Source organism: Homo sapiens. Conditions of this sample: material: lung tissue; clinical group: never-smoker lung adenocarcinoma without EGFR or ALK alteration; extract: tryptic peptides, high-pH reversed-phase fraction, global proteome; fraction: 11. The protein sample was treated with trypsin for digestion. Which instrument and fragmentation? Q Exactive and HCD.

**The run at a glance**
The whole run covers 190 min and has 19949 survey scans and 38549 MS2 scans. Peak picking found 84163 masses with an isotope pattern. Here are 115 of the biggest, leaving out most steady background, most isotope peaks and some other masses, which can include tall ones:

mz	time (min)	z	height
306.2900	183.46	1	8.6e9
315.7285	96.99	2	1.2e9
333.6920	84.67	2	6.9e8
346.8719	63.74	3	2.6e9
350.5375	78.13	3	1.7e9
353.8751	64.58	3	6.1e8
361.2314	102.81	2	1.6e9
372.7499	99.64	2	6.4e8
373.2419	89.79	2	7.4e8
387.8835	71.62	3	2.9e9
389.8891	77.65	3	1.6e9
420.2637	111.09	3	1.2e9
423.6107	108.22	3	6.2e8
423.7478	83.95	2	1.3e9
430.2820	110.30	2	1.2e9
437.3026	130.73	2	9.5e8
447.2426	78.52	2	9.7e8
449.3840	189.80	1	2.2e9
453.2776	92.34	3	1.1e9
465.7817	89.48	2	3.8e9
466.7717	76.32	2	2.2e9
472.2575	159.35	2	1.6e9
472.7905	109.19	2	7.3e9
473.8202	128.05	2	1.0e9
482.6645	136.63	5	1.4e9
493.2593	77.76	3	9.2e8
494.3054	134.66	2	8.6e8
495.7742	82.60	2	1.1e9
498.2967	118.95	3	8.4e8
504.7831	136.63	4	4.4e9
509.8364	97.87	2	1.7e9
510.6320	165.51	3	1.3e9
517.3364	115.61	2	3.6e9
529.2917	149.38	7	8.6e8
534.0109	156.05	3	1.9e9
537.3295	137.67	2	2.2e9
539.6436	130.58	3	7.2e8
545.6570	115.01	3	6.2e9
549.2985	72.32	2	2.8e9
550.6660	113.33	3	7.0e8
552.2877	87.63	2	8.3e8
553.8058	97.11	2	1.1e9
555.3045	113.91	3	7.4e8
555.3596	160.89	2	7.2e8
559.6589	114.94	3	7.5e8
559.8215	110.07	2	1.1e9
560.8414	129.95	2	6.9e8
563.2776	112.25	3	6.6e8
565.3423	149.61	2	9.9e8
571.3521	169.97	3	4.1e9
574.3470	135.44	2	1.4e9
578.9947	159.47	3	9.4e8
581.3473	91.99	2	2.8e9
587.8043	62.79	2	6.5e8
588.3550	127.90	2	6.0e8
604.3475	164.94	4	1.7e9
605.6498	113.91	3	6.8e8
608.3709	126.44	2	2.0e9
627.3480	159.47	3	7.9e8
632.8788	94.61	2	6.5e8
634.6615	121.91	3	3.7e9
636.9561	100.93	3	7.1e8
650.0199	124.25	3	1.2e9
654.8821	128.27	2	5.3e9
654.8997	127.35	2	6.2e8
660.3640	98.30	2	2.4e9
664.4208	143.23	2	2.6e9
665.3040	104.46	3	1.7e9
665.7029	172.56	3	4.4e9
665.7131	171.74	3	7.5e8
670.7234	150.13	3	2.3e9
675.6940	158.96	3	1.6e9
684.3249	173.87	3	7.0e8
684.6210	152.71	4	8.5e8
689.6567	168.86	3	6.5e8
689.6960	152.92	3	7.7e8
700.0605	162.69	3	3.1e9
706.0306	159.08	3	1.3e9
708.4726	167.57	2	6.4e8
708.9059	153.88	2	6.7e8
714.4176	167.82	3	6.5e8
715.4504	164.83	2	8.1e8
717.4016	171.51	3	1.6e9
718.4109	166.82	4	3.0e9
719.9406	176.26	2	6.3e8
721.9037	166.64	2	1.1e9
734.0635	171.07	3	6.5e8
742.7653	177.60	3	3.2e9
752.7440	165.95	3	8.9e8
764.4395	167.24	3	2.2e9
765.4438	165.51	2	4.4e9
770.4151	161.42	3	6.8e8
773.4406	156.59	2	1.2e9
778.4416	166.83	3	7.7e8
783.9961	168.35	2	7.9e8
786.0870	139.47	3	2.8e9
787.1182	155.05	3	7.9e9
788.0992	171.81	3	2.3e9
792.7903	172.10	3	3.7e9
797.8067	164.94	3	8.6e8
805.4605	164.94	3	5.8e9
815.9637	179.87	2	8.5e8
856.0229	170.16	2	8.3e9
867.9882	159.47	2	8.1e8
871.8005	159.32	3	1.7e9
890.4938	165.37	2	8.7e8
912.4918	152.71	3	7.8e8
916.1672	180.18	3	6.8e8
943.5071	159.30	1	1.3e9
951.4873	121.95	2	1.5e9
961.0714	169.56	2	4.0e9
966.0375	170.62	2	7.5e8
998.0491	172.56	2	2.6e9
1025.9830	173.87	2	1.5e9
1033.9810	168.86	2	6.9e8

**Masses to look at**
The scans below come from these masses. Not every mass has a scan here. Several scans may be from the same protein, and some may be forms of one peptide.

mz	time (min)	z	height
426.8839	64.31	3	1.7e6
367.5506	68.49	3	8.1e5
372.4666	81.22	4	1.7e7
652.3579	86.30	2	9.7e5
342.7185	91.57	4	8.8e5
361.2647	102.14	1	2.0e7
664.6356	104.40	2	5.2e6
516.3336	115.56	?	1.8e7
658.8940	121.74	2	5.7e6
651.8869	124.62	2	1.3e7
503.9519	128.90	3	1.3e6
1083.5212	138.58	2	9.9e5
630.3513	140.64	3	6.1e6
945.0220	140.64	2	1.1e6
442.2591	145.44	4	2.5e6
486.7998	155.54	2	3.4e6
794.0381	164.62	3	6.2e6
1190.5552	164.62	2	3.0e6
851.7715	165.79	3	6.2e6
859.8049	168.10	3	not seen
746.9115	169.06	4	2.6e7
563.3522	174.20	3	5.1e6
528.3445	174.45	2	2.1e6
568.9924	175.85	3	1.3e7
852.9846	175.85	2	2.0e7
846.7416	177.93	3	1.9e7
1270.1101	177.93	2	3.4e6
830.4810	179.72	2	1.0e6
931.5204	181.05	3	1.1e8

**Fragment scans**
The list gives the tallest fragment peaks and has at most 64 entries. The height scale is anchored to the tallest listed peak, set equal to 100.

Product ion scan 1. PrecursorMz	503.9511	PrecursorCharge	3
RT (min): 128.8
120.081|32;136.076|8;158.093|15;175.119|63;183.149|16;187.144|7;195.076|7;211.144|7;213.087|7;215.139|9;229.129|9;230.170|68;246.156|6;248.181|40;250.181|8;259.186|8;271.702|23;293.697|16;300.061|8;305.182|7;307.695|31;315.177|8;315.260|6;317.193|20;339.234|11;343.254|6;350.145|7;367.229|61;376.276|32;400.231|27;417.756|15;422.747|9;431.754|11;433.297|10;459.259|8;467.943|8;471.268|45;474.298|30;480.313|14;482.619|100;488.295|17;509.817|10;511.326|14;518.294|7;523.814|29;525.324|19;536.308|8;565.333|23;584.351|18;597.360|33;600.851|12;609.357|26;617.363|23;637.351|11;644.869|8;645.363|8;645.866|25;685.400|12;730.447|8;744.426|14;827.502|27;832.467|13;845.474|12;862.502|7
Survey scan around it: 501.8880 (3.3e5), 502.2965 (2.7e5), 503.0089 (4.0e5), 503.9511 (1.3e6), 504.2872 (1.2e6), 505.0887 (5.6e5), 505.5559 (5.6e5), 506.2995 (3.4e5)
Annotated peaks:
| m/z | ion |
|---|---|
| 175.119 | y(1) |
| 246.156 | y(2) |
| 317.193 | y(3) |
| 343.254 | b(1) |
| 250.181 | b(2)++ |
| 307.695 | b(3)++ |
| 862.502 | b(5) |
| 431.754 | b(5)++ |
| 488.295 | b(6)++ |
| 523.814 | b(7)++ |
| 158.093 | y(1)-NH3 |
| 229.129 | y(2)-NH3 |
| 400.231 | y(4)-CH4SO |
| 471.268 | y(5)-CH4SO |
| 584.351 | y(6)-CH4SO |
| 685.400 | y(7)-CH4SO |
| 832.467 | y(8)-CH4SO |
| 597.360 | b(3)-NH3 |
| 744.426 | b(4)-NH3 |
| 845.474 | b(5)-NH3 |
| 422.747 | b(5)-H2O++ |
| 315.260 | a(1) |
| 482.619 | precursor-CH4SO+++ |
| 120.081 | imm F |
| 230.170 | whole tag |
What it could be:
  [+229.1629]-LRDFTLAM[+15.9949]AAR: 0.99
Protein: Olfactomedin-like protein 3 (OLFML3, Q9NRN5)

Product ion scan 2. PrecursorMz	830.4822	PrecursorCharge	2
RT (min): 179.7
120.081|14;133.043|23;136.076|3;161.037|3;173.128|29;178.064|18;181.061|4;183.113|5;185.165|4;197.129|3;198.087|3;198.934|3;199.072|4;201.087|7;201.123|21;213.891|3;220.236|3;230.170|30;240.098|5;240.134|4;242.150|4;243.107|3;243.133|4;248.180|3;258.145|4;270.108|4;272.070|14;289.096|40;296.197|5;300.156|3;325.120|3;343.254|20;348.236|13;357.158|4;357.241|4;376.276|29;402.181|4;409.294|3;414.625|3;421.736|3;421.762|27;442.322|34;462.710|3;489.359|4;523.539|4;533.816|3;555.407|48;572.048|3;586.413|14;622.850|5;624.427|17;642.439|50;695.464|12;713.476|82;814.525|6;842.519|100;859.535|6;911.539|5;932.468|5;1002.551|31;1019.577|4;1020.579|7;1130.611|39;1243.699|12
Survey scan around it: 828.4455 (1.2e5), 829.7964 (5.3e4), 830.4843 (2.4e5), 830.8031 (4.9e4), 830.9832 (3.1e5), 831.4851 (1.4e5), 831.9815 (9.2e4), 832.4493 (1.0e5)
Annotated peaks:
| m/z | ion |
|---|---|
| 343.254 | b(1) |
| 442.322 | b(2) |
| 555.407 | b(3) |
| 642.439 | b(4) |
| 713.476 | b(5) |
| 842.519 | b(6) |
| 1002.551 | b(7) |
| 1130.611 | b(8) |
| 1243.699 | b(9) |
| 624.427 | b(4)-H2O |
| 695.464 | b(5)-H2O |
| 814.525 | a(6) |
| 173.128 | int. LS-CO |
| 183.113 | int. LS-H2O |
| 201.087 | int. AE |
| 201.123 | int. LS |
| 242.150 | int. QL |
| 289.096 | int. C[+57.0215]Q |
| 402.181 | int. C[+57.0215]QL |
| 133.043 | imm C(cam) |
| 230.170 | whole tag |
What it could be:
  [+229.1629]-LVLSAEC[+57.0215]QLVTVV: 0.99
Protein: Neurobeachin-like protein 2 (NBEAL2, Q6ZNJ1)

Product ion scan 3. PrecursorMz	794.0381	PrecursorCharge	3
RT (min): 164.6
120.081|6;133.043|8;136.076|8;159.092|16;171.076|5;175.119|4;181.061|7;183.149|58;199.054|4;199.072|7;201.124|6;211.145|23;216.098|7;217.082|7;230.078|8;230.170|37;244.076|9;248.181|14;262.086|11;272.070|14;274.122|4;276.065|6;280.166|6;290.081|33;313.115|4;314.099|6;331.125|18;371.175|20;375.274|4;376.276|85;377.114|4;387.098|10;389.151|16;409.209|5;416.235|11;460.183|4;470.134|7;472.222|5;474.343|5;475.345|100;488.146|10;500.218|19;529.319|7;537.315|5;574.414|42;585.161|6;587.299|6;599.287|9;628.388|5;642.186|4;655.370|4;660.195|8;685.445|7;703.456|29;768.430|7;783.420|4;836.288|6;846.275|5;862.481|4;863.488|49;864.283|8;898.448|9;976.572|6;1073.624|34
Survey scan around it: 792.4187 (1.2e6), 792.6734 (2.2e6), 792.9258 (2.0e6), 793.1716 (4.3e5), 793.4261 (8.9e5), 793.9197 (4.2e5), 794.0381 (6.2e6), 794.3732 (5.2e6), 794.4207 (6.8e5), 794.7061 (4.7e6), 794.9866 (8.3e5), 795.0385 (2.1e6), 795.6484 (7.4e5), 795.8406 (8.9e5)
Annotated peaks:
| m/z | ion |
|---|---|
| 376.276 | y(1) |
| 475.345 | y(2) |
| 574.414 | y(3) |
| 703.456 | y(4) |
| 863.488 | y(5) |
| 976.572 | y(6) |
| 1073.624 | y(7) |
| 537.315 | y(7)++ |
| 290.081 | b(2) |
| 864.283 | b(7) |
| 685.445 | y(4)-H2O |
| 272.070 | b(2)-H2O |
| 387.098 | b(3)-H2O |
| 488.146 | b(4)-H2O |
| 660.195 | b(6)-H2O |
| 846.275 | b(7)-H2O |
| 262.086 | a(2) |
| 377.114 | a(3) |
| 836.288 | a(7) |
| 183.149 | int. IP-CO |
| 199.072 | int. DT-H2O |
| 211.145 | int. IP |
| 216.098 | int. TN |
| 217.082 | int. DT |
| 230.078 | int. ND |
| 274.122 | int. IC[+57.0215] |
| 276.065 | int. C[+57.0215]D |
| 313.115 | int. TND-H2O |
| 331.125 | int. TND |
| 371.175 | int. PIC[+57.0215] |
| 389.151 | int. C[+57.0215]EV |
| 460.183 | int. TDGW |
| 500.218 | int. PIC[+57.0215]E |
| 599.287 | int. PIC[+57.0215]EV |
| 133.043 | imm C(cam) |
| 159.092 | imm W |
| 230.170 | whole tag |
What it could be:
  EC[+57.0215]DTDGWTNDIPIC[+57.0215]EVVK[+229.1629]: 0.99
Protein: Complement factor H (CFH, P08603)

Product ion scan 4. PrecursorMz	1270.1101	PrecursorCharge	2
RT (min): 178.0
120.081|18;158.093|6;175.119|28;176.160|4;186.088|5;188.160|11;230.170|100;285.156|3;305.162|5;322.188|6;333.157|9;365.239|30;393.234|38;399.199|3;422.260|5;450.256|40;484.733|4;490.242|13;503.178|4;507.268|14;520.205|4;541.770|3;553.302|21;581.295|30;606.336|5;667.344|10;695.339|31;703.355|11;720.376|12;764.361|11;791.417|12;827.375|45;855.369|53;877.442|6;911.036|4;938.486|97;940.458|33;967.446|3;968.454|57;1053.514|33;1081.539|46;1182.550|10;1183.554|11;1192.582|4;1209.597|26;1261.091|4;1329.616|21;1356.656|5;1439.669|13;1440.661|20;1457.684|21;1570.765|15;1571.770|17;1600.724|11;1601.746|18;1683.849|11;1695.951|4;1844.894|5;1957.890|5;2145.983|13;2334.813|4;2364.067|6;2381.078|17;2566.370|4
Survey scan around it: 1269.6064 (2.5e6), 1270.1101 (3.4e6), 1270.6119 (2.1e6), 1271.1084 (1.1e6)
Annotated peaks:
| m/z | ion |
|---|---|
| 175.119 | y(1) |
| 322.188 | y(2) |
| 507.268 | y(4) |
| 606.336 | y(5) |
| 720.376 | y(6) |
| 791.417 | y(7) |
| 938.486 | y(8) |
| 1053.514 | y(9) |
| 1182.550 | y(10) |
| 1329.616 | y(11) |
| 1457.684 | y(12) |
| 1570.765 | y(13) |
| 1683.849 | y(14) |
| 393.234 | b(1) |
| 450.256 | b(2) |
| 581.295 | b(3) |
| 695.339 | b(4) |
| 855.369 | b(5) |
| 968.454 | b(6) |
| 1081.539 | b(7) |
| 1209.597 | b(8) |
| 1356.656 | b(9) |
| 1600.724 | b(11) |
| 2145.983 | b(16) |
| 158.093 | y(1)-NH3 |
| 305.162 | y(2)-NH3 |
| 490.242 | y(4)-NH3 |
| 703.355 | y(6)-NH3 |
| 1439.669 | y(12)-H2O |
| 1440.661 | y(12)-NH3 |
| 365.239 | a(1) |
| 422.260 | a(2) |
| 553.302 | a(3) |
| 667.344 | a(4) |
| 827.375 | a(5) |
| 940.458 | a(6) |
| 1261.091 | precursor-NH3++ |
| 186.088 | int. AN |
| 285.156 | int. ANV |
| 333.157 | int. FAN |
| 399.199 | int. ANVN |
| 520.205 | int. QFED |
| 120.081 | imm F |
| 230.170 | whole tag |
| 1183.554 | y(10) M+1 |
| 1571.770 | y(13) M+1 |
What it could be:
  [+229.1629]-YGMNC[+57.0215]LIQFEDFANVNAFR via the M+1 peak: 0.99
Protein: NADP-dependent malic enzyme (ME1, P48163)

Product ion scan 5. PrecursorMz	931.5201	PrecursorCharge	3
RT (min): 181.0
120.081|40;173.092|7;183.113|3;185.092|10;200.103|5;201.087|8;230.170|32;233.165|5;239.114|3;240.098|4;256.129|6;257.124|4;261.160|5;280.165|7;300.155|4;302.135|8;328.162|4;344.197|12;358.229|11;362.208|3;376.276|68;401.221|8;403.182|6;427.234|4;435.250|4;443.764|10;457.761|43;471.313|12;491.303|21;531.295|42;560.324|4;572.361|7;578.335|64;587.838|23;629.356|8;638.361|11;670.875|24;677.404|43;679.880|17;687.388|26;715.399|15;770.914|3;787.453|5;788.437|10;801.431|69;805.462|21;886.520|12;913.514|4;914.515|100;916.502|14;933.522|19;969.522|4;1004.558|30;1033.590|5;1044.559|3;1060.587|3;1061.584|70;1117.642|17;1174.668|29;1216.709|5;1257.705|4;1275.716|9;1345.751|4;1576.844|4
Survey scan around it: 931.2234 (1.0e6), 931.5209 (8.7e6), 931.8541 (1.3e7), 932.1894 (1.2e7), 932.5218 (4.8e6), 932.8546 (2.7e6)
Annotated peaks:
| m/z | ion |
|---|---|
| 376.276 | y(1) |
| 491.303 | y(2) |
| 578.335 | y(3) |
| 677.404 | y(4) |
| 805.462 | y(5) |
| 933.522 | y(6) |
| 1004.558 | y(7) |
| 1117.642 | y(8) |
| 1216.709 | y(9) |
| 1345.751 | y(10) |
| 358.229 | b(1) |
| 471.313 | b(2) |
| 572.361 | b(3) |
| 687.388 | b(4) |
| 801.431 | b(5) |
| 914.515 | b(6) |
| 1061.584 | b(7) |
| 1174.668 | b(8) |
| 1275.716 | b(9) |
| 1576.844 | b(12) |
| 560.324 | y(3)-H2O |
| 787.453 | y(5)-H2O |
| 788.437 | y(5)-NH3 |
| 916.502 | y(6)-NH3 |
| 1044.559 | b(7)-NH3 |
| 1257.705 | b(9)-H2O |
| 886.520 | a(6) |
| 1033.590 | a(7) |
| 173.092 | int. TA |
| 200.103 | int. AQ |
| 201.087 | int. AE |
| 233.165 | int. IF-CO |
| 257.124 | int. QQ |
| 261.160 | int. IF |
| 300.155 | int. AEV |
| 302.135 | int. TAE |
| 328.162 | int. AQQ |
| 344.197 | int. FLT-H2O |
| 362.208 | int. FLT |
| 403.182 | int. TTAE |
| 120.081 | imm F |
| 230.170 | whole tag |
What it could be:
  [+229.1629]-QITDNIFLTTAEVIAQQVSDK[+229.1629]: 0.99
Protein: NADP-dependent malic enzyme (ME1, P48163)

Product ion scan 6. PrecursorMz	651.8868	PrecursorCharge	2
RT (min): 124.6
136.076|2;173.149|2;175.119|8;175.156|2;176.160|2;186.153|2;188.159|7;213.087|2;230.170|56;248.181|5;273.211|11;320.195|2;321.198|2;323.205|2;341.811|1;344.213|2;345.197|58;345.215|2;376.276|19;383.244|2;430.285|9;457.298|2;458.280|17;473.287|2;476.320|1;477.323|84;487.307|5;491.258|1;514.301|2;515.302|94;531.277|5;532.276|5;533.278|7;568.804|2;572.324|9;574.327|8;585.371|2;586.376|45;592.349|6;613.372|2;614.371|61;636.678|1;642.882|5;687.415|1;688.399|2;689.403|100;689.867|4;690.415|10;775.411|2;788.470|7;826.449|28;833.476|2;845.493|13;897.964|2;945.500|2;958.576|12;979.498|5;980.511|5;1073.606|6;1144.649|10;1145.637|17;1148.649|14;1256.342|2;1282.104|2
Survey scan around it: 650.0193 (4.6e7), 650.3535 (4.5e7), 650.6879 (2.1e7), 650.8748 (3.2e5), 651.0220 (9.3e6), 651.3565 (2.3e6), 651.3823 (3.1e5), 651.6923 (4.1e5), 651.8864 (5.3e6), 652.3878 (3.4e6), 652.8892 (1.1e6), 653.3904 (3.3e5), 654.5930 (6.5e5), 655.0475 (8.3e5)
Annotated peaks:
| m/z | ion |
|---|---|
| 376.276 | y(1) |
| 477.323 | y(2) |
| 592.349 | y(3) |
| 689.403 | y(4) |
| 788.470 | y(5) |
| 845.493 | y(6) |
| 958.576 | y(7) |
| 345.197 | b(1) |
| 458.280 | b(2) |
| 515.302 | b(3) |
| 614.371 | b(4) |
| 826.449 | b(6) |
| 430.285 | a(2) |
| 487.307 | a(3) |
| 586.376 | a(4) |
| 642.882 | precursor-H2O++ |
| 213.087 | int. PD |
| 230.170 | whole tag |
What it could be:
  [+229.1629]-DLGVPDTK[+229.1629]: 0.99
Protein: Monocarboxylate transporter 4 (SLC16A3, O15427)

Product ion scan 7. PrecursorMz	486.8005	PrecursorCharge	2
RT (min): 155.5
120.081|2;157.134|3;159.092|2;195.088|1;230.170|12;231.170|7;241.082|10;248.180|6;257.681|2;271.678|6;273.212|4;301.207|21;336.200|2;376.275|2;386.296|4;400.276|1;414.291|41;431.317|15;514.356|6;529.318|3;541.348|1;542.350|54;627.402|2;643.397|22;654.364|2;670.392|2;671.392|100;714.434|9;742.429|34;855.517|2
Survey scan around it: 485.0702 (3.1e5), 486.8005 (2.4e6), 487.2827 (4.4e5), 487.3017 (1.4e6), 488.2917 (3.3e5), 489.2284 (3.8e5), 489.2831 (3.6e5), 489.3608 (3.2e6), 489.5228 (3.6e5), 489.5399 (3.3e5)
Annotated peaks:
| m/z | ion |
|---|---|
| 231.170 | y(2) |
| 301.207 | b(1) |
| 414.291 | b(2) |
| 542.350 | b(3) |
| 671.392 | b(4) |
| 742.429 | b(5) |
| 855.517 | b(6) |
| 654.364 | b(4)-NH3 |
| 273.212 | a(1) |
| 386.296 | a(2) |
| 514.356 | a(3) |
| 643.397 | a(4) |
| 714.434 | a(5) |
| 230.170 | whole tag |
What it could be:
  [+229.1629]-ALQEALV: 0.99
Protein: Thymidine phosphorylase (TYMP, P19971)

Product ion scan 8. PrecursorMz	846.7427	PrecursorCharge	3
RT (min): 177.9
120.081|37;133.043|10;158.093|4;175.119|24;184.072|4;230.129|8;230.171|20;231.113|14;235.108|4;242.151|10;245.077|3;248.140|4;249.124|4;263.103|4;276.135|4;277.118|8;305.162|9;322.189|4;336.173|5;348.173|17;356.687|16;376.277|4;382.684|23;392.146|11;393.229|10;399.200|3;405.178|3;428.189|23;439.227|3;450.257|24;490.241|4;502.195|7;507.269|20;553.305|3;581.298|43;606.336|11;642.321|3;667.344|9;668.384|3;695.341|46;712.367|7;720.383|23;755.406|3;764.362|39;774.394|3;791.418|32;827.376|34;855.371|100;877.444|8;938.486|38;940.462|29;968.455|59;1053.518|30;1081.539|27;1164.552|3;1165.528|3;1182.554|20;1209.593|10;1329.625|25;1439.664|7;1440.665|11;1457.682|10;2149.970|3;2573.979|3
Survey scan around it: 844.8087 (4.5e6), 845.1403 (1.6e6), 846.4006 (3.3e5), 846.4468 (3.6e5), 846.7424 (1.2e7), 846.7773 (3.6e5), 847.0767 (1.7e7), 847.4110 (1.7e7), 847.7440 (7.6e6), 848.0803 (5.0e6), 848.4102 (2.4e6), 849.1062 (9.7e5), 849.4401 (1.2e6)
Annotated peaks:
| m/z | ion |
|---|---|
| 175.119 | y(1) |
| 322.189 | y(2) |
| 507.269 | y(4) |
| 606.336 | y(5) |
| 720.383 | y(6) |
| 791.418 | y(7) |
| 938.486 | y(8) |
| 1053.518 | y(9) |
| 1182.554 | y(10) |
| 1329.625 | y(11) |
| 1457.682 | y(12) |
| 450.257 | b(2) |
| 581.298 | b(3) |
| 695.341 | b(4) |
| 855.371 | b(5) |
| 968.455 | b(6) |
| 1081.539 | b(7) |
| 1209.593 | b(8) |
| 158.093 | y(1)-NH3 |
| 305.162 | y(2)-NH3 |
| 490.241 | y(4)-NH3 |
| 774.394 | y(7)-NH3 |
| 1164.552 | y(10)-H2O |
| 1165.528 | y(10)-NH3 |
| 1439.664 | y(12)-H2O |
| 1440.665 | y(12)-NH3 |
| 553.305 | a(3) |
| 667.344 | a(4) |
| 827.376 | a(5) |
| 940.462 | a(6) |
| 235.108 | int. DF-CO |
| 242.151 | int. IQ |
| 245.077 | int. ED |
| 248.140 | int. QF-CO |
| 249.124 | int. FE-CO |
| 263.103 | int. DF |
| 276.135 | int. QF |
| 277.118 | int. FE |
| 392.146 | int. FED |
| 399.200 | int. ANVN |
| 405.178 | int. QFE |
| 120.081 | imm F |
| 133.043 | imm C(cam) |
| 230.171 | whole tag |
What it could be:
  [+229.1629]-YGMNC[+57.0215]LIQFEDFANVNAFR: 0.99
Protein: NADP-dependent malic enzyme (ME1, P48163)

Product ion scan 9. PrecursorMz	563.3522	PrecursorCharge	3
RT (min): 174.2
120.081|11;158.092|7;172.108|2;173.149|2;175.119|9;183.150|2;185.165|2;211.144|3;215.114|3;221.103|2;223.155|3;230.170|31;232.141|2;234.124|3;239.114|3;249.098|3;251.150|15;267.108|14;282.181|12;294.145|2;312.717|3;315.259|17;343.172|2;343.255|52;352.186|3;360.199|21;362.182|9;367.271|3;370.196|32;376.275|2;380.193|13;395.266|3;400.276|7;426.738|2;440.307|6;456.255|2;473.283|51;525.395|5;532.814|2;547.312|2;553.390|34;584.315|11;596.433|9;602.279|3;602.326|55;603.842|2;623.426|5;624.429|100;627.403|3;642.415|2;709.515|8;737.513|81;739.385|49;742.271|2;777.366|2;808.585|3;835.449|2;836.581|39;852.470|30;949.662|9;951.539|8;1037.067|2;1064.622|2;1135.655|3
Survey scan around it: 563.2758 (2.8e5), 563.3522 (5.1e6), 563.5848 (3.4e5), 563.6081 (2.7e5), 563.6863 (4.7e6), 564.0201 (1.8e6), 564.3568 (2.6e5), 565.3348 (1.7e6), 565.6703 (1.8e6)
Annotated peaks:
| m/z | ion |
|---|---|
| 175.119 | y(1) |
| 232.141 | y(2) |
| 360.199 | y(4) |
| 473.283 | y(5) |
| 602.326 | y(6) |
| 739.385 | y(7) |
| 370.196 | y(7)++ |
| 852.470 | y(8) |
| 426.738 | y(8)++ |
| 951.539 | y(9) |
| 1064.622 | y(10) |
| 532.814 | y(10)++ |
| 1135.655 | y(11) |
| 343.255 | b(1) |
| 440.307 | b(2) |
| 553.390 | b(3) |
| 624.429 | b(4) |
| 737.513 | b(5) |
| 836.581 | b(6) |
| 949.662 | b(7) |
| 158.092 | y(1)-NH3 |
| 215.114 | y(2)-NH3 |
| 343.172 | y(4)-NH3 |
| 456.255 | y(5)-NH3 |
| 584.315 | y(6)-H2O |
| 835.449 | y(8)-NH3 |
| 315.259 | a(1) |
| 525.395 | a(3) |
| 596.433 | a(4) |
| 709.515 | a(5) |
| 808.585 | a(6) |
| 183.150 | int. PL-CO |
| 211.144 | int. PL |
| 223.155 | int. LH-CO |
| 239.114 | int. HE-CO |
| 249.098 | int. HE-H2O |
| 251.150 | int. LH |
| 267.108 | int. HE |
| 282.181 | int. PLA |
| 362.182 | int. LHE-H2O |
| 380.193 | int. LHE |
| 395.266 | int. PLAL |
| 230.170 | whole tag |
What it could be:
  [+229.1629]-LPLALVLHELGAGR: 0.99
Protein: Thymidine phosphorylase (TYMP, P19971)

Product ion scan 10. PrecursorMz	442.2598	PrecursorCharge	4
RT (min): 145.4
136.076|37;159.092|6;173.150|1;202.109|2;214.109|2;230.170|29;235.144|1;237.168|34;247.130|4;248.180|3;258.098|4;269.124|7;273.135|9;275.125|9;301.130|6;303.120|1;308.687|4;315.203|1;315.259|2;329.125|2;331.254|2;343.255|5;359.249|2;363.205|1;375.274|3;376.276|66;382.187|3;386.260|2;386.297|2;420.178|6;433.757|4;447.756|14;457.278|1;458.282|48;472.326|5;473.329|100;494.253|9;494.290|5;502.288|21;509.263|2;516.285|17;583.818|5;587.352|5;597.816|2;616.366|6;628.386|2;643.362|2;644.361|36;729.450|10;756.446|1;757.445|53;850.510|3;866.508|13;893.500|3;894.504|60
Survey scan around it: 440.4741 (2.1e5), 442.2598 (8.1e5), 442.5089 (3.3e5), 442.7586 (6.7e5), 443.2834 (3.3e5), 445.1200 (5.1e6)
Annotated peaks:
| m/z | ion |
|---|---|
| 376.276 | y(1) |
| 473.329 | y(2) |
| 237.168 | y(2)++ |
| 343.255 | b(1) |
| 458.282 | b(2) |
| 644.361 | b(3) |
| 757.445 | b(4) |
| 894.504 | b(5) |
| 447.756 | b(5)++ |
| 516.285 | b(6)++ |
| 597.816 | b(7)++ |
| 359.249 | y(1)-NH3 |
| 315.259 | a(1) |
| 616.366 | a(3) |
| 729.450 | a(4) |
| 866.508 | a(5) |
| 247.130 | int. HH-CO |
| 273.135 | int. HY-CO |
| 275.125 | int. HH |
| 301.130 | int. HY |
| 136.076 | imm Y |
| 159.092 | imm W |
| 230.170 | whole tag |
What it could be:
  [+229.1629]-LDWIHHYVPK[+229.1629]: 0.99
Protein: Tryptase beta-2 (TPSB2, P20231) (or a close relative)

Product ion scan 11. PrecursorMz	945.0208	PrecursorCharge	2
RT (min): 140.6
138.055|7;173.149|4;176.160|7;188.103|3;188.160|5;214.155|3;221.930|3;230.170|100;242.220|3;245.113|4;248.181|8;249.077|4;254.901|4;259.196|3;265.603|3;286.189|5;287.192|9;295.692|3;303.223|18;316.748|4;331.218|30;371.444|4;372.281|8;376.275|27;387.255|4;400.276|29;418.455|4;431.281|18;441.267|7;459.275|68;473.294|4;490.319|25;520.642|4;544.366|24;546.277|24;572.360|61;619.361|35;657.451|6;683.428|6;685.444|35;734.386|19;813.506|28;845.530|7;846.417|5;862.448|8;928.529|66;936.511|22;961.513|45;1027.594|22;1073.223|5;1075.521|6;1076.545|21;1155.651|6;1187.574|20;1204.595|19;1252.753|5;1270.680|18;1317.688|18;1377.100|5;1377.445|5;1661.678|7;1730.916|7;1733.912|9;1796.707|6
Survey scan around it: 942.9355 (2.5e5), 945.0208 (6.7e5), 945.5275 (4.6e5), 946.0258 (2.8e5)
Annotated peaks:
| m/z | ion |
|---|---|
| 376.275 | y(1) |
| 490.319 | y(2) |
| 619.361 | y(3) |
| 734.386 | y(4) |
| 862.448 | y(5) |
| 961.513 | y(6) |
| 1076.545 | y(7) |
| 1204.595 | y(8) |
| 1317.688 | y(9) |
| 331.218 | b(1) |
| 459.275 | b(2) |
| 572.360 | b(3) |
| 685.444 | b(4) |
| 813.506 | b(5) |
| 928.529 | b(6) |
| 1027.594 | b(7) |
| 1155.651 | b(8) |
| 1270.680 | b(9) |
| 473.294 | y(2)-NH3 |
| 1187.574 | y(8)-NH3 |
| 441.267 | b(2)-H2O |
| 303.223 | a(1) |
| 431.281 | a(2) |
| 544.366 | a(3) |
| 657.451 | a(4) |
| 936.511 | precursor-NH3++ |
| 230.170 | whole tag |
What it could be:
  [+229.1629]-TQLLQDVQDENK[+229.1629]: 0.99
Protein: Kinectin (KTN1, Q86UP2)

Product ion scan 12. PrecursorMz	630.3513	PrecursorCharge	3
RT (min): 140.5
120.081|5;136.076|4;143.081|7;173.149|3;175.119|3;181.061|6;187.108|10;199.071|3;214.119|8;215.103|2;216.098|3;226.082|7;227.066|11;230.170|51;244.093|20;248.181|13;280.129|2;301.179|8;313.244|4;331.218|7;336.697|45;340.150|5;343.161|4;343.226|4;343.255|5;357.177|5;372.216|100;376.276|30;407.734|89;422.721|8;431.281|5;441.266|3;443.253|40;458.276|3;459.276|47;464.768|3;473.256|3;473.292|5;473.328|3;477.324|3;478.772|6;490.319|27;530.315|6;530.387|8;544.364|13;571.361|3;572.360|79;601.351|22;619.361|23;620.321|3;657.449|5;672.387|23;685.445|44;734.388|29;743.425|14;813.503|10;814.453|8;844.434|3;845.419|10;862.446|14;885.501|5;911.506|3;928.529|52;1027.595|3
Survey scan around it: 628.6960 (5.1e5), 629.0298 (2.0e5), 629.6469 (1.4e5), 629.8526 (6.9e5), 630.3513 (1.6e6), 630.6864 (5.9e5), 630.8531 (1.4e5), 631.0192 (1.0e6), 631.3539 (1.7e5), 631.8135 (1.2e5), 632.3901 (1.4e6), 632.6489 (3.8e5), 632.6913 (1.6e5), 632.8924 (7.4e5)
The same neutral mass as scan 11, at another charge and at about the same time. Shared peaks include scan 11's b(5), b(6), b(7), y(1), y(2), y(3), y(4) and y(5).
Annotated peaks:
| m/z | ion |
|---|---|
| 376.276 | y(1) |
| 490.319 | y(2) |
| 619.361 | y(3) |
| 734.388 | y(4) |
| 862.446 | y(5) |
| 331.218 | b(1) |
| 459.276 | b(2) |
| 572.360 | b(3) |
| 685.445 | b(4) |
| 813.503 | b(5) |
| 928.529 | b(6) |
| 1027.595 | b(7) |
| 473.292 | y(2)-NH3 |
| 601.351 | y(3)-H2O |
| 301.179 | y(3)-H2O++ |
| 844.434 | y(5)-H2O |
| 845.419 | y(5)-NH3 |
| 422.721 | y(5)-H2O++ |
| 441.266 | b(2)-H2O |
| 911.506 | b(6)-NH3 |
| 431.281 | a(2) |
| 544.364 | a(3) |
| 657.449 | a(4) |
| 187.108 | int. DV-CO |
| 215.103 | int. DV |
| 216.098 | int. QD-CO |
| 244.093 | int. QD |
| 343.161 | int. QDV |
| 357.177 | int. LQD |
| 230.170 | whole tag |
What it could be:
  [+229.1629]-TQLLQDVQDENK[+229.1629]: 0.99
Protein: Kinectin (KTN1, Q86UP2)

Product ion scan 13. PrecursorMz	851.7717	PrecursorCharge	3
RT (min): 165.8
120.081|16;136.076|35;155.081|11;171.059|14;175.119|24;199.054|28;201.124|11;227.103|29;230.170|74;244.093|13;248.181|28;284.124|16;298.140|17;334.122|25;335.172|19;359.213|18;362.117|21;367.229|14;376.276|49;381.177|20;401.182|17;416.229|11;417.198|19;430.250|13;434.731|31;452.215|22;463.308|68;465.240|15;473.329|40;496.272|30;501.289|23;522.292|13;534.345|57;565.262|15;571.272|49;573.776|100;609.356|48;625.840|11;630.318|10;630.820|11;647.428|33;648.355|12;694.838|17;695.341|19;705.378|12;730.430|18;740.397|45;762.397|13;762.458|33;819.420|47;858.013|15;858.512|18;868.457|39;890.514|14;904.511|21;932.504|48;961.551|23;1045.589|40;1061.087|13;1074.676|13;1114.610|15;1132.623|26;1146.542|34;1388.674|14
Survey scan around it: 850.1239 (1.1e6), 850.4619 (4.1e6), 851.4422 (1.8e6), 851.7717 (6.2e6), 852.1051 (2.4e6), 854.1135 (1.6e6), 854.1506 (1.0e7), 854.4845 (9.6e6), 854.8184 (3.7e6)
Annotated peaks:
| m/z | ion |
|---|---|
| 376.276 | y(1) |
| 463.308 | y(2) |
| 534.345 | y(3) |
| 647.428 | y(4) |
| 762.458 | y(5) |
| 890.514 | y(6) |
| 961.551 | y(7) |
| 367.229 | b(1) |
| 496.272 | b(2) |
| 609.356 | b(3) |
| 740.397 | b(4) |
| 868.457 | b(5) |
| 434.731 | b(5)++ |
| 1146.542 | b(7) |
| 573.776 | b(7)++ |
| 630.318 | b(8)++ |
| 1388.674 | b(9) |
| 694.838 | b(9)++ |
| 565.262 | b(7)-NH3++ |
| 244.093 | int. QD |
| 136.076 | imm Y |
| 230.170 | whole tag |
| 630.820 | b(8)++ M+1 |
| 695.341 | b(9)++ M+1 |
What it could be:
  [+229.1629]-HELMQYDLEMAAQDLASK[+229.1629] via the M+2 peak: 0.99
Protein: Sorting nexin-4 (SNX4, O95219)

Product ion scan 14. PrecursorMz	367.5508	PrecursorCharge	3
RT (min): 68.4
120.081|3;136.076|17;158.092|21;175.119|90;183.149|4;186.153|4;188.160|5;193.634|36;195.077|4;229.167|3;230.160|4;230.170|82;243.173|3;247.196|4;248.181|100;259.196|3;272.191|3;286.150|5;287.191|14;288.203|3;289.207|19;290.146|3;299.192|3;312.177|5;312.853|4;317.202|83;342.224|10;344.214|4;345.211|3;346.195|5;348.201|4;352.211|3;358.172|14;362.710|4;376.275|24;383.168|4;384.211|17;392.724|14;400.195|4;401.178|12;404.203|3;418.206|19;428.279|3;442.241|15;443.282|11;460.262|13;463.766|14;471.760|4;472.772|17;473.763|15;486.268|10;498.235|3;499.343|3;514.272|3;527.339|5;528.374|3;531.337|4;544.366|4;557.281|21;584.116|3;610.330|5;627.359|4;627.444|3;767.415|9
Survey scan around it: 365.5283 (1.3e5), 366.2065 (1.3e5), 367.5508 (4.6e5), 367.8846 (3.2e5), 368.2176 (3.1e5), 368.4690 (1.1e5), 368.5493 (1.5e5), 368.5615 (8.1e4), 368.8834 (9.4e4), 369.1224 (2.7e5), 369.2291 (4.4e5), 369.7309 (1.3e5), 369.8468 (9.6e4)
Annotated peaks:
| m/z | ion |
|---|---|
| 175.119 | y(1) |
| 290.146 | y(2) |
| 418.206 | y(3) |
| 392.724 | y(6)++ |
| 317.202 | b(1) |
| 527.339 | b(3) |
| 342.224 | b(4)++ |
| 463.766 | b(6)++ |
| 158.092 | y(1)-NH3 |
| 400.195 | y(3)-H2O |
| 401.178 | y(3)-NH3 |
| 557.281 | y(4)-NH3 |
| 767.415 | y(6)-NH3 |
| 384.211 | y(6)-NH3++ |
| 289.207 | a(1) |
| 499.343 | a(3) |
| 610.330 | int. PIRQD |
| 230.170 | whole tag |
What it could be:
  [+229.1629]-SPIRQDR: 0.95
Protein: Serine/arginine repetitive matrix protein 2 (SRRM2, Q9UQ35)

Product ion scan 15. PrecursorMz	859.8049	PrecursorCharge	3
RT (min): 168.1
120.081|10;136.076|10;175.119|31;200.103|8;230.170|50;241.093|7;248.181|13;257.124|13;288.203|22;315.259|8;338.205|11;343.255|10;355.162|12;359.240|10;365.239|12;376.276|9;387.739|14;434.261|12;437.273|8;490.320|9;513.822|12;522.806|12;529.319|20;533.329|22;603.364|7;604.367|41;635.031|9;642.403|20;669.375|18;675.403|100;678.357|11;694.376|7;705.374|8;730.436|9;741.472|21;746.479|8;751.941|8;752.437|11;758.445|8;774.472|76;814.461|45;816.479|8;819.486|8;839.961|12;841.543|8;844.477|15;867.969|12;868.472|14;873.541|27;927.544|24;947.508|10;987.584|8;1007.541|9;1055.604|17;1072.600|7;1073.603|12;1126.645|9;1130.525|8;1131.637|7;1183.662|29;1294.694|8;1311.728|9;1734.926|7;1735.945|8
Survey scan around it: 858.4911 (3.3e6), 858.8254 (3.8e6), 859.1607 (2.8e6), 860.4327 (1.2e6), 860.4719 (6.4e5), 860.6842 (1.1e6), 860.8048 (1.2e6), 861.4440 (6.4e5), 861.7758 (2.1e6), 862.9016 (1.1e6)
Annotated peaks:
| m/z | ion |
|---|---|
| 175.119 | y(1) |
| 288.203 | y(2) |
| 359.240 | y(3) |
| 603.364 | y(5) |
| 434.261 | b(2) |
| 533.329 | b(3) |
| 604.367 | b(4) |
| 675.403 | b(5) |
| 774.472 | b(6) |
| 873.541 | b(7) |
| 987.584 | b(8) |
| 1131.637 | b(10) |
| 814.461 | y(8)-CH4SO |
| 927.544 | y(9)-CH4SO |
| 1055.604 | y(10)-CH4SO |
| 1126.645 | y(11)-CH4SO |
| 1183.662 | y(12)-CH4SO |
| 1311.728 | y(13)-CH4SO |
| 746.479 | a(6) |
| 257.124 | int. AQG |
| 120.081 | imm F |
| 230.170 | whole tag |
What it could be:
  [+229.1629]-GFVAAVVNGSAQGAQIGAM[+15.9949]LMAIR: 0.85
Protein: Thymidine phosphorylase (TYMP, P19971)

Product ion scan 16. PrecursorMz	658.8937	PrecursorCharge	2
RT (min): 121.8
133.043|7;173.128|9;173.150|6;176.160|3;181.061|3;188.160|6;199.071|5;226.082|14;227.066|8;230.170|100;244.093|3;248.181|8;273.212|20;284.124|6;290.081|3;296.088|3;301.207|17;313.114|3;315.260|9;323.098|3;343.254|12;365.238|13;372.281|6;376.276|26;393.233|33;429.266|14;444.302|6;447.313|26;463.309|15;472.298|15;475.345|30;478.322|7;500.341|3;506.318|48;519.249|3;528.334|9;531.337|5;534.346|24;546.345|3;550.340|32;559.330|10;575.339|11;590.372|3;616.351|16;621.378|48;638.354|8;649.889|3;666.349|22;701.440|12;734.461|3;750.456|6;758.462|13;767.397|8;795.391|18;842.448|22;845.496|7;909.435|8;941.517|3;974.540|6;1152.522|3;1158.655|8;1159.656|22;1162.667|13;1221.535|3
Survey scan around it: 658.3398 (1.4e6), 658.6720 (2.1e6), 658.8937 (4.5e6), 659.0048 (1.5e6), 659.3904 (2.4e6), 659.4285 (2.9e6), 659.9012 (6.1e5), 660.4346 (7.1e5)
Annotated peaks:
| m/z | ion |
|---|---|
| 376.276 | y(1) |
| 475.345 | y(2) |
| 590.372 | y(3) |
| 758.462 | y(5) |
| 845.496 | y(6) |
| 974.540 | y(7) |
| 343.254 | b(1) |
| 472.298 | b(2) |
| 559.330 | b(3) |
| 842.448 | b(6) |
| 941.517 | b(7) |
| 315.260 | a(1) |
| 444.302 | a(2) |
| 531.337 | a(3) |
| 649.889 | precursor-H2O++ |
| 284.124 | int. PAD |
| 230.170 | whole tag |
What it could be:
  [+229.1629]-LESPADVK[+229.1629]: 0.99
Protein: Neurobeachin-like protein 2 (NBEAL2, Q6ZNJ1)

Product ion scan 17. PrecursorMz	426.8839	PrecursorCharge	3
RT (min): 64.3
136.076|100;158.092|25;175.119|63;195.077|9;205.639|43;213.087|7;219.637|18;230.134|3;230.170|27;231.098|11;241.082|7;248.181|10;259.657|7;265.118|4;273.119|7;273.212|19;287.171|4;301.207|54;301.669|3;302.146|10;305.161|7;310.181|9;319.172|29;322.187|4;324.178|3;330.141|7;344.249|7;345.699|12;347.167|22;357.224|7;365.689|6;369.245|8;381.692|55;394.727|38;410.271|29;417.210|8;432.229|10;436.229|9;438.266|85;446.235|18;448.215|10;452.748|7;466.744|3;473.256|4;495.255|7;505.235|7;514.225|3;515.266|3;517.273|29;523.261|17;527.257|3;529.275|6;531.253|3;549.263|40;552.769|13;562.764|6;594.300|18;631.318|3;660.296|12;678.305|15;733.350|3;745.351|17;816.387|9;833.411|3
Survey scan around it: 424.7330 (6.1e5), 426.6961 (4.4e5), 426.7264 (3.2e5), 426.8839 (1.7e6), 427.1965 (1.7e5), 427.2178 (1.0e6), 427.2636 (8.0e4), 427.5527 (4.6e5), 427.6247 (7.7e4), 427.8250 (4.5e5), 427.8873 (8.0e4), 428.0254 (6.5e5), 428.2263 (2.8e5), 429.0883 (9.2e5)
Annotated peaks:
| m/z | ion |
|---|---|
| 175.119 | y(1) |
| 347.167 | y(3) |
| 446.235 | y(4) |
| 517.273 | y(5) |
| 733.350 | y(7) |
| 324.178 | b(3)++ |
| 381.692 | b(4)++ |
| 833.411 | b(5) |
| 417.210 | b(5)++ |
| 466.744 | b(6)++ |
| 495.255 | b(7)++ |
| 552.769 | b(8)++ |
| 158.092 | y(1)-NH3 |
| 273.119 | y(2)-NH3 |
| 330.141 | y(3)-NH3 |
| 529.275 | b(2)-NH3 |
| 745.351 | b(4)-NH3 |
| 816.387 | b(5)-NH3 |
| 230.170 | whole tag |
What it could be:
  [+229.1629]-RC[+57.0215]TDAVGDR: 0.99
Protein: Complement component C9 (C9, P02748)

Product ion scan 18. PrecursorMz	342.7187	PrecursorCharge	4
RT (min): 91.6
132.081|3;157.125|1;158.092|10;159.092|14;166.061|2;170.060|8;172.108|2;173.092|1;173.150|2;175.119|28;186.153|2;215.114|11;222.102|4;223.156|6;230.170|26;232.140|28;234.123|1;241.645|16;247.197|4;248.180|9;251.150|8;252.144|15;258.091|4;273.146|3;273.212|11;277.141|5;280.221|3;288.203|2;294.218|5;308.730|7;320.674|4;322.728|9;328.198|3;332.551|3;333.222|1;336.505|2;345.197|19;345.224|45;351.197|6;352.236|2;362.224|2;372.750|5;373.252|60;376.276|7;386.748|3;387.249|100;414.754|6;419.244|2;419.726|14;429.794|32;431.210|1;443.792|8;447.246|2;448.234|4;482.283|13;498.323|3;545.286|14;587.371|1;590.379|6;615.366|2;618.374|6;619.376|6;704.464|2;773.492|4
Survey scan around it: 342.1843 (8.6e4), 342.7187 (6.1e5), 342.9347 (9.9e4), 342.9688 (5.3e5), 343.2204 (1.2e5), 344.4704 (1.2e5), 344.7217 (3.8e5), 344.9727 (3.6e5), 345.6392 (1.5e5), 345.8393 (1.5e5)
Annotated peaks:
| m/z | ion |
|---|---|
| 175.119 | y(1) |
| 232.140 | y(2) |
| 345.224 | y(3) |
| 482.283 | y(4) |
| 241.645 | y(4)++ |
| 294.218 | b(1)++ |
| 322.728 | b(2)++ |
| 773.492 | b(3) |
| 387.249 | b(3)++ |
| 443.792 | b(4)++ |
| 158.092 | y(1)-NH3 |
| 215.114 | y(2)-NH3 |
| 328.198 | y(3)-NH3 |
| 223.156 | int. IH-CO |
| 251.150 | int. IH |
| 230.170 | whole tag |
What it could be:
  [+229.1629]-K[+229.1629]GEIHLGR: 0.99
Protein: Complement component C9 (C9, P02748)

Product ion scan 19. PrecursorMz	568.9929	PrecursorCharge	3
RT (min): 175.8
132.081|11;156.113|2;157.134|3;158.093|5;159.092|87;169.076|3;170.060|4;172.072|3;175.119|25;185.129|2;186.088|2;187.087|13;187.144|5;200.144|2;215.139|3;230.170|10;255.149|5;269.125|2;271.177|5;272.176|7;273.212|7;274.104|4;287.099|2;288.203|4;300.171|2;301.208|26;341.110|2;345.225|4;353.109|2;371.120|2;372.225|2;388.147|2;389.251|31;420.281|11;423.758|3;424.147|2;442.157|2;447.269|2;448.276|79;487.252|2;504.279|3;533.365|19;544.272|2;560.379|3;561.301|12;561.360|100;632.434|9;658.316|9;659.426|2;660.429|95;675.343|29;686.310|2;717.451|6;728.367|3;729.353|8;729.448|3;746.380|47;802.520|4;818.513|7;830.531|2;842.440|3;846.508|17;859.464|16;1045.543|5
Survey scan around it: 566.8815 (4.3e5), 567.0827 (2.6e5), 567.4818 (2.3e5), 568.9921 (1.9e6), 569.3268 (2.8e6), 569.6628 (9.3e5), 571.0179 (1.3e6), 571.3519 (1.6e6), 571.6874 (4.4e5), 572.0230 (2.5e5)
Annotated peaks:
| m/z | ion |
|---|---|
| 175.119 | y(1) |
| 288.203 | y(2) |
| 389.251 | y(3) |
| 504.279 | y(4) |
| 561.301 | y(5) |
| 675.343 | y(6) |
| 746.380 | y(7) |
| 859.464 | y(8) |
| 1045.543 | y(9) |
| 301.208 | b(1) |
| 448.276 | b(2) |
| 561.360 | b(3) |
| 660.429 | b(4) |
| 846.508 | b(5) |
| 158.093 | y(1)-NH3 |
| 271.177 | y(2)-NH3 |
| 372.225 | y(3)-NH3 |
| 487.252 | y(4)-NH3 |
| 544.272 | y(5)-NH3 |
| 658.316 | y(6)-NH3 |
| 728.367 | y(7)-H2O |
| 729.353 | y(7)-NH3 |
| 842.440 | y(8)-NH3 |
| 273.212 | a(1) |
| 420.281 | a(2) |
| 533.365 | a(3) |
| 632.434 | a(4) |
| 818.513 | a(5) |
| 157.134 | int. LA-CO |
| 172.072 | int. NG |
| 185.129 | int. LA |
| 186.088 | int. AN |
| 187.144 | int. TL-CO |
| 215.139 | int. TL |
| 272.176 | int. WL-CO |
| 274.104 | int. GDT |
| 287.099 | int. NGD |
| 300.171 | int. WL |
| 388.147 | int. NGDT |
| 159.092 | imm W |
| 230.170 | whole tag |
What it could be:
  [+229.1629]-AFIVWLANGDTLR: 0.99
Protein: Transducin beta-like protein 2 (TBL2, Q9Y4P3)

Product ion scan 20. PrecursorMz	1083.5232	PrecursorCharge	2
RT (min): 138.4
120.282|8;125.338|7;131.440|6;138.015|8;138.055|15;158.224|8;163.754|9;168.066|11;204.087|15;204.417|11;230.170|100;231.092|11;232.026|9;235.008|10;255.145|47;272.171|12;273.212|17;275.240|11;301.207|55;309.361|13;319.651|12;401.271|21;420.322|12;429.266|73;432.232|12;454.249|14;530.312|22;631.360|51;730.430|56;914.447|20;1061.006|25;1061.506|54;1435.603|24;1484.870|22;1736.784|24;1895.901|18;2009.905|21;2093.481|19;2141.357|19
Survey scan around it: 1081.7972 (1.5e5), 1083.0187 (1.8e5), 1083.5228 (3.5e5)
Annotated peaks:
| m/z | ion |
|---|---|
| 272.171 | y(2) |
| 914.447 | y(8) |
| 1435.603 | y(12) |
| 1736.784 | y(15) |
| 301.207 | b(1) |
| 429.266 | b(2) |
| 530.312 | b(3) |
| 631.360 | b(4) |
| 730.430 | b(5) |
| 255.145 | y(2)-NH3 |
| 273.212 | a(1) |
| 401.271 | a(2) |
| 230.170 | whole tag |
What it could be:
  [+229.1629]-AQTTVTC[+57.0215]MENGWSPTPR via the M+1 peak: 0.90
Protein: Complement factor H (CFH, P08603)

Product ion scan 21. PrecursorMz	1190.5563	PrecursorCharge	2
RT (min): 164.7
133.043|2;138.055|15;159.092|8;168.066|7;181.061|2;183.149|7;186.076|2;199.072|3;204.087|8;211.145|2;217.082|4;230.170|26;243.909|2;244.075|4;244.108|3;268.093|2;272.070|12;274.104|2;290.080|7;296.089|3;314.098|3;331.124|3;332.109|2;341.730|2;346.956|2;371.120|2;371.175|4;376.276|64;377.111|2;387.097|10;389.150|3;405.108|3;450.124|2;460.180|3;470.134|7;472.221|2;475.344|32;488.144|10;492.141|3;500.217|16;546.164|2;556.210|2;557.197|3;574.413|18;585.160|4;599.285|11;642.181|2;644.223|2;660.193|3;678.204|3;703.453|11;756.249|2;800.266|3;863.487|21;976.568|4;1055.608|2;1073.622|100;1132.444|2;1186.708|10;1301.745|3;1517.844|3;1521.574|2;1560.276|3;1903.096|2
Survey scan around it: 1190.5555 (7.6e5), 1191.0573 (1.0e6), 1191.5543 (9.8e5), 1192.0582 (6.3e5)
Same neutral mass as scan 3, in a different charge state and at about the same time. Shared peaks include scan 3's b(2), y(1), y(2), y(3), y(4), y(5), y(6) and y(7).
Annotated peaks:
| m/z | ion |
|---|---|
| 376.276 | y(1) |
| 475.344 | y(2) |
| 574.413 | y(3) |
| 703.453 | y(4) |
| 863.487 | y(5) |
| 976.568 | y(6) |
| 1073.622 | y(7) |
| 1186.708 | y(8) |
| 1301.745 | y(9) |
| 290.080 | b(2) |
| 405.108 | b(3) |
| 678.204 | b(6) |
| 1055.608 | y(7)-H2O |
| 272.070 | b(2)-H2O |
| 387.097 | b(3)-H2O |
| 488.144 | b(4)-H2O |
| 660.193 | b(6)-H2O |
| 377.111 | a(3) |
| 183.149 | int. IP-CO |
| 199.072 | int. DT-H2O |
| 211.145 | int. IP |
| 217.082 | int. DT |
| 244.108 | int. GW |
| 274.104 | int. TDG |
| 314.098 | int. DTD-H2O |
| 331.124 | int. TND |
| 332.109 | int. DTD |
| 371.175 | int. PIC[+57.0215] |
| 389.150 | int. C[+57.0215]EV |
| 460.180 | int. TDGW |
| 492.141 | int. C[+57.0215]DTD |
| 500.217 | int. PIC[+57.0215]E |
| 599.285 | int. PIC[+57.0215]EV |
| 133.043 | imm C(cam) |
| 159.092 | imm W |
| 230.170 | whole tag |
What it could be:
  EC[+57.0215]DTDGWTNDIPIC[+57.0215]EVVK[+229.1629]: 0.99
Protein: Complement factor H (CFH, P08603)

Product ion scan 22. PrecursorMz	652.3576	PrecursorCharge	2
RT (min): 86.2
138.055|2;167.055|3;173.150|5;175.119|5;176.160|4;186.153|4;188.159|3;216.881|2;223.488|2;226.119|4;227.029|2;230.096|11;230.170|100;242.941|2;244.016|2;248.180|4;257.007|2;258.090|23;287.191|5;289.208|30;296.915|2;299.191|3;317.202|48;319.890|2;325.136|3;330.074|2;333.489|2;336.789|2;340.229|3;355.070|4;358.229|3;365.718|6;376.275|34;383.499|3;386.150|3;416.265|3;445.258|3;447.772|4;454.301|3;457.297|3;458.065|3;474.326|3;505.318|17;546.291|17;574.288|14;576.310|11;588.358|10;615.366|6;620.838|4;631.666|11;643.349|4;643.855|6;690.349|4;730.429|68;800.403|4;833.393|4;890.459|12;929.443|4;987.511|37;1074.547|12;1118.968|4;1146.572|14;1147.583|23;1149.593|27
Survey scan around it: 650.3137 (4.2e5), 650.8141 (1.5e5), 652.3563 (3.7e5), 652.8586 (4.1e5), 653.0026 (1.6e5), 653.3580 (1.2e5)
Annotated peaks:
| m/z | ion |
|---|---|
| 376.275 | y(1) |
| 505.318 | y(2) |
| 730.429 | y(4) |
| 365.718 | y(4)++ |
| 890.459 | y(5) |
| 987.511 | y(6) |
| 317.202 | b(1) |
| 574.288 | b(3) |
| 615.366 | y(3)-H2O |
| 289.208 | a(1) |
| 546.291 | a(3) |
| 643.349 | precursor-H2O++ |
| 226.119 | int. PQ |
| 230.096 | int. PC[+57.0215]-CO |
| 258.090 | int. PC[+57.0215] |
| 386.150 | int. C[+57.0215]PQ |
| 230.170 | whole tag |
| 643.855 | precursor-H2O++ M+1 |
What it could be:
  [+229.1629]-SPC[+57.0215]PQEK[+229.1629]: 0.85
Protein: Serine/arginine repetitive matrix protein 2 (SRRM2, Q9UQ35)

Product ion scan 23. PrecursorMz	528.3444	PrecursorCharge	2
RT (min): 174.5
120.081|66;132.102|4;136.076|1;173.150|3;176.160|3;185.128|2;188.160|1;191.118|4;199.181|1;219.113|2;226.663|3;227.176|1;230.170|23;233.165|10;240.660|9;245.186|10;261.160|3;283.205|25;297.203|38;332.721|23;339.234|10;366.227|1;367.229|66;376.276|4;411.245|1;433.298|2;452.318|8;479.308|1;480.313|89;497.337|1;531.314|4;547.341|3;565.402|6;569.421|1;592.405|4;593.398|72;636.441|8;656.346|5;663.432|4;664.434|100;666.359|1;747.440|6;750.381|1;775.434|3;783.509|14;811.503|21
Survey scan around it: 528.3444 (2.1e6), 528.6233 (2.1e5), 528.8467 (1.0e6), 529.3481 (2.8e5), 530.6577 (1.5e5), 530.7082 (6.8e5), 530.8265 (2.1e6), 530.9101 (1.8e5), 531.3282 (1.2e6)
Annotated peaks:
| m/z | ion |
|---|---|
| 132.102 | y(1) |
| 245.186 | y(2) |
| 367.229 | b(1) |
| 480.313 | b(2) |
| 593.398 | b(3) |
| 664.434 | b(4) |
| 332.721 | b(4)++ |
| 811.503 | b(5) |
| 227.176 | y(2)-H2O |
| 339.234 | a(1) |
| 452.318 | a(2) |
| 565.402 | a(3) |
| 636.441 | a(4) |
| 783.509 | a(5) |
| 185.128 | int. LA |
| 191.118 | int. AF-CO |
| 219.113 | int. AF |
| 233.165 | int. FL-CO |
| 261.160 | int. FL |
| 120.081 | imm F |
| 230.170 | whole tag |
What it could be:
  [+229.1629]-HLLAFLL: 0.98
Protein: Eukaryotic translation initiation factor 2 subunit 2 (EIF2S2, P20042)

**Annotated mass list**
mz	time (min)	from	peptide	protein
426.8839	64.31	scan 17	[+229.1629]-RC[+57.0215]TDAVGDR	C9
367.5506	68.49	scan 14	[+229.1629]-SPIRQDR	SRRM2
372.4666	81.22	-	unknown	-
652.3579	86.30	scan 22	[+229.1629]-SPC[+57.0215]PQEK[+229.1629]	SRRM2
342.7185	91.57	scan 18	[+229.1629]-K[+229.1629]GEIHLGR	C9
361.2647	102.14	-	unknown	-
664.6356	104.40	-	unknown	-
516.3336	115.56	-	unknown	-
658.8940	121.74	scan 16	[+229.1629]-LESPADVK[+229.1629]	NBEAL2
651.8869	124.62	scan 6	[+229.1629]-DLGVPDTK[+229.1629]	SLC16A3
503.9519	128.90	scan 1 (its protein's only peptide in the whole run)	[+229.1629]-LRDFTLAM[+15.9949]AAR	OLFML3 (rests on one peptide)
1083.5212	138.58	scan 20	[+229.1629]-AQTTVTC[+57.0215]MENGWSPTPR via the M+1 peak	CFH
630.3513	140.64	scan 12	[+229.1629]-TQLLQDVQDENK[+229.1629]	KTN1
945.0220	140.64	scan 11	[+229.1629]-TQLLQDVQDENK[+229.1629]	KTN1
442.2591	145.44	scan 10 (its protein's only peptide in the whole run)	[+229.1629]-LDWIHHYVPK[+229.1629]	TPSB2 (or a close relative) (rests on one peptide)
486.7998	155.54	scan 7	[+229.1629]-ALQEALV	TYMP
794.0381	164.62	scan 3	EC[+57.0215]DTDGWTNDIPIC[+57.0215]EVVK[+229.1629]	CFH
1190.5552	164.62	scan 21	EC[+57.0215]DTDGWTNDIPIC[+57.0215]EVVK[+229.1629]	CFH
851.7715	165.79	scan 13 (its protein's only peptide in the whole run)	[+229.1629]-HELMQYDLEMAAQDLASK[+229.1629] via the M+2 peak	SNX4 (rests on one peptide)
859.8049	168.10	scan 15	[+229.1629]-GFVAAVVNGSAQGAQIGAM[+15.9949]LMAIR	TYMP
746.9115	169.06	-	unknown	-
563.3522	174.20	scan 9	[+229.1629]-LPLALVLHELGAGR	TYMP
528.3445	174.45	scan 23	[+229.1629]-HLLAFLL	EIF2S2
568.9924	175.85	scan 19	[+229.1629]-AFIVWLANGDTLR	TBL2
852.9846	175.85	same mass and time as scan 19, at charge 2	[+229.1629]-AFIVWLANGDTLR	TBL2
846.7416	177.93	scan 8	[+229.1629]-YGMNC[+57.0215]LIQFEDFANVNAFR	ME1
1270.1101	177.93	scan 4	[+229.1629]-YGMNC[+57.0215]LIQFEDFANVNAFR via the M+1 peak	ME1
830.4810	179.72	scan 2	[+229.1629]-LVLSAEC[+57.0215]QLVTVV	NBEAL2
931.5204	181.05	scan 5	[+229.1629]-QITDNIFLTTAEVIAQQVSDK[+229.1629]	ME1

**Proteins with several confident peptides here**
- Scans 2 and 16: 2 peptides of Neurobeachin-like protein 2 (NBEAL2, Q6ZNJ1). These scans cover residues 1920-1932 and 2206-2213 of its 2754 residues.
- Scans 3, 20 and 21: 2 peptides of Complement factor H (CFH, P08603). These scans cover residues 128-145 and 425-441 of its 1231 residues.
- Scans 4, 5 and 8: 2 peptides of NADP-dependent malic enzyme (ME1, P48163). These scans cover residues 236-254 and 472-492 of its 572 residues.
- Scans 7, 9 and 15: 3 peptides of Thymidine phosphorylase (TYMP, P19971). These scans cover residues 56-79, 395-408 and 454-460 of its 482 residues.
- Scans 14 and 22: 2 peptides of Serine/arginine repetitive matrix protein 2 (SRRM2, Q9UQ35). These scans cover residues 1014-1020 and 1112-1118 of its 2752 residues.
- Scans 17 and 18: 2 peptides of Complement component C9 (C9, P02748). These scans cover residues 77-85 and 298-305 of its 559 residues.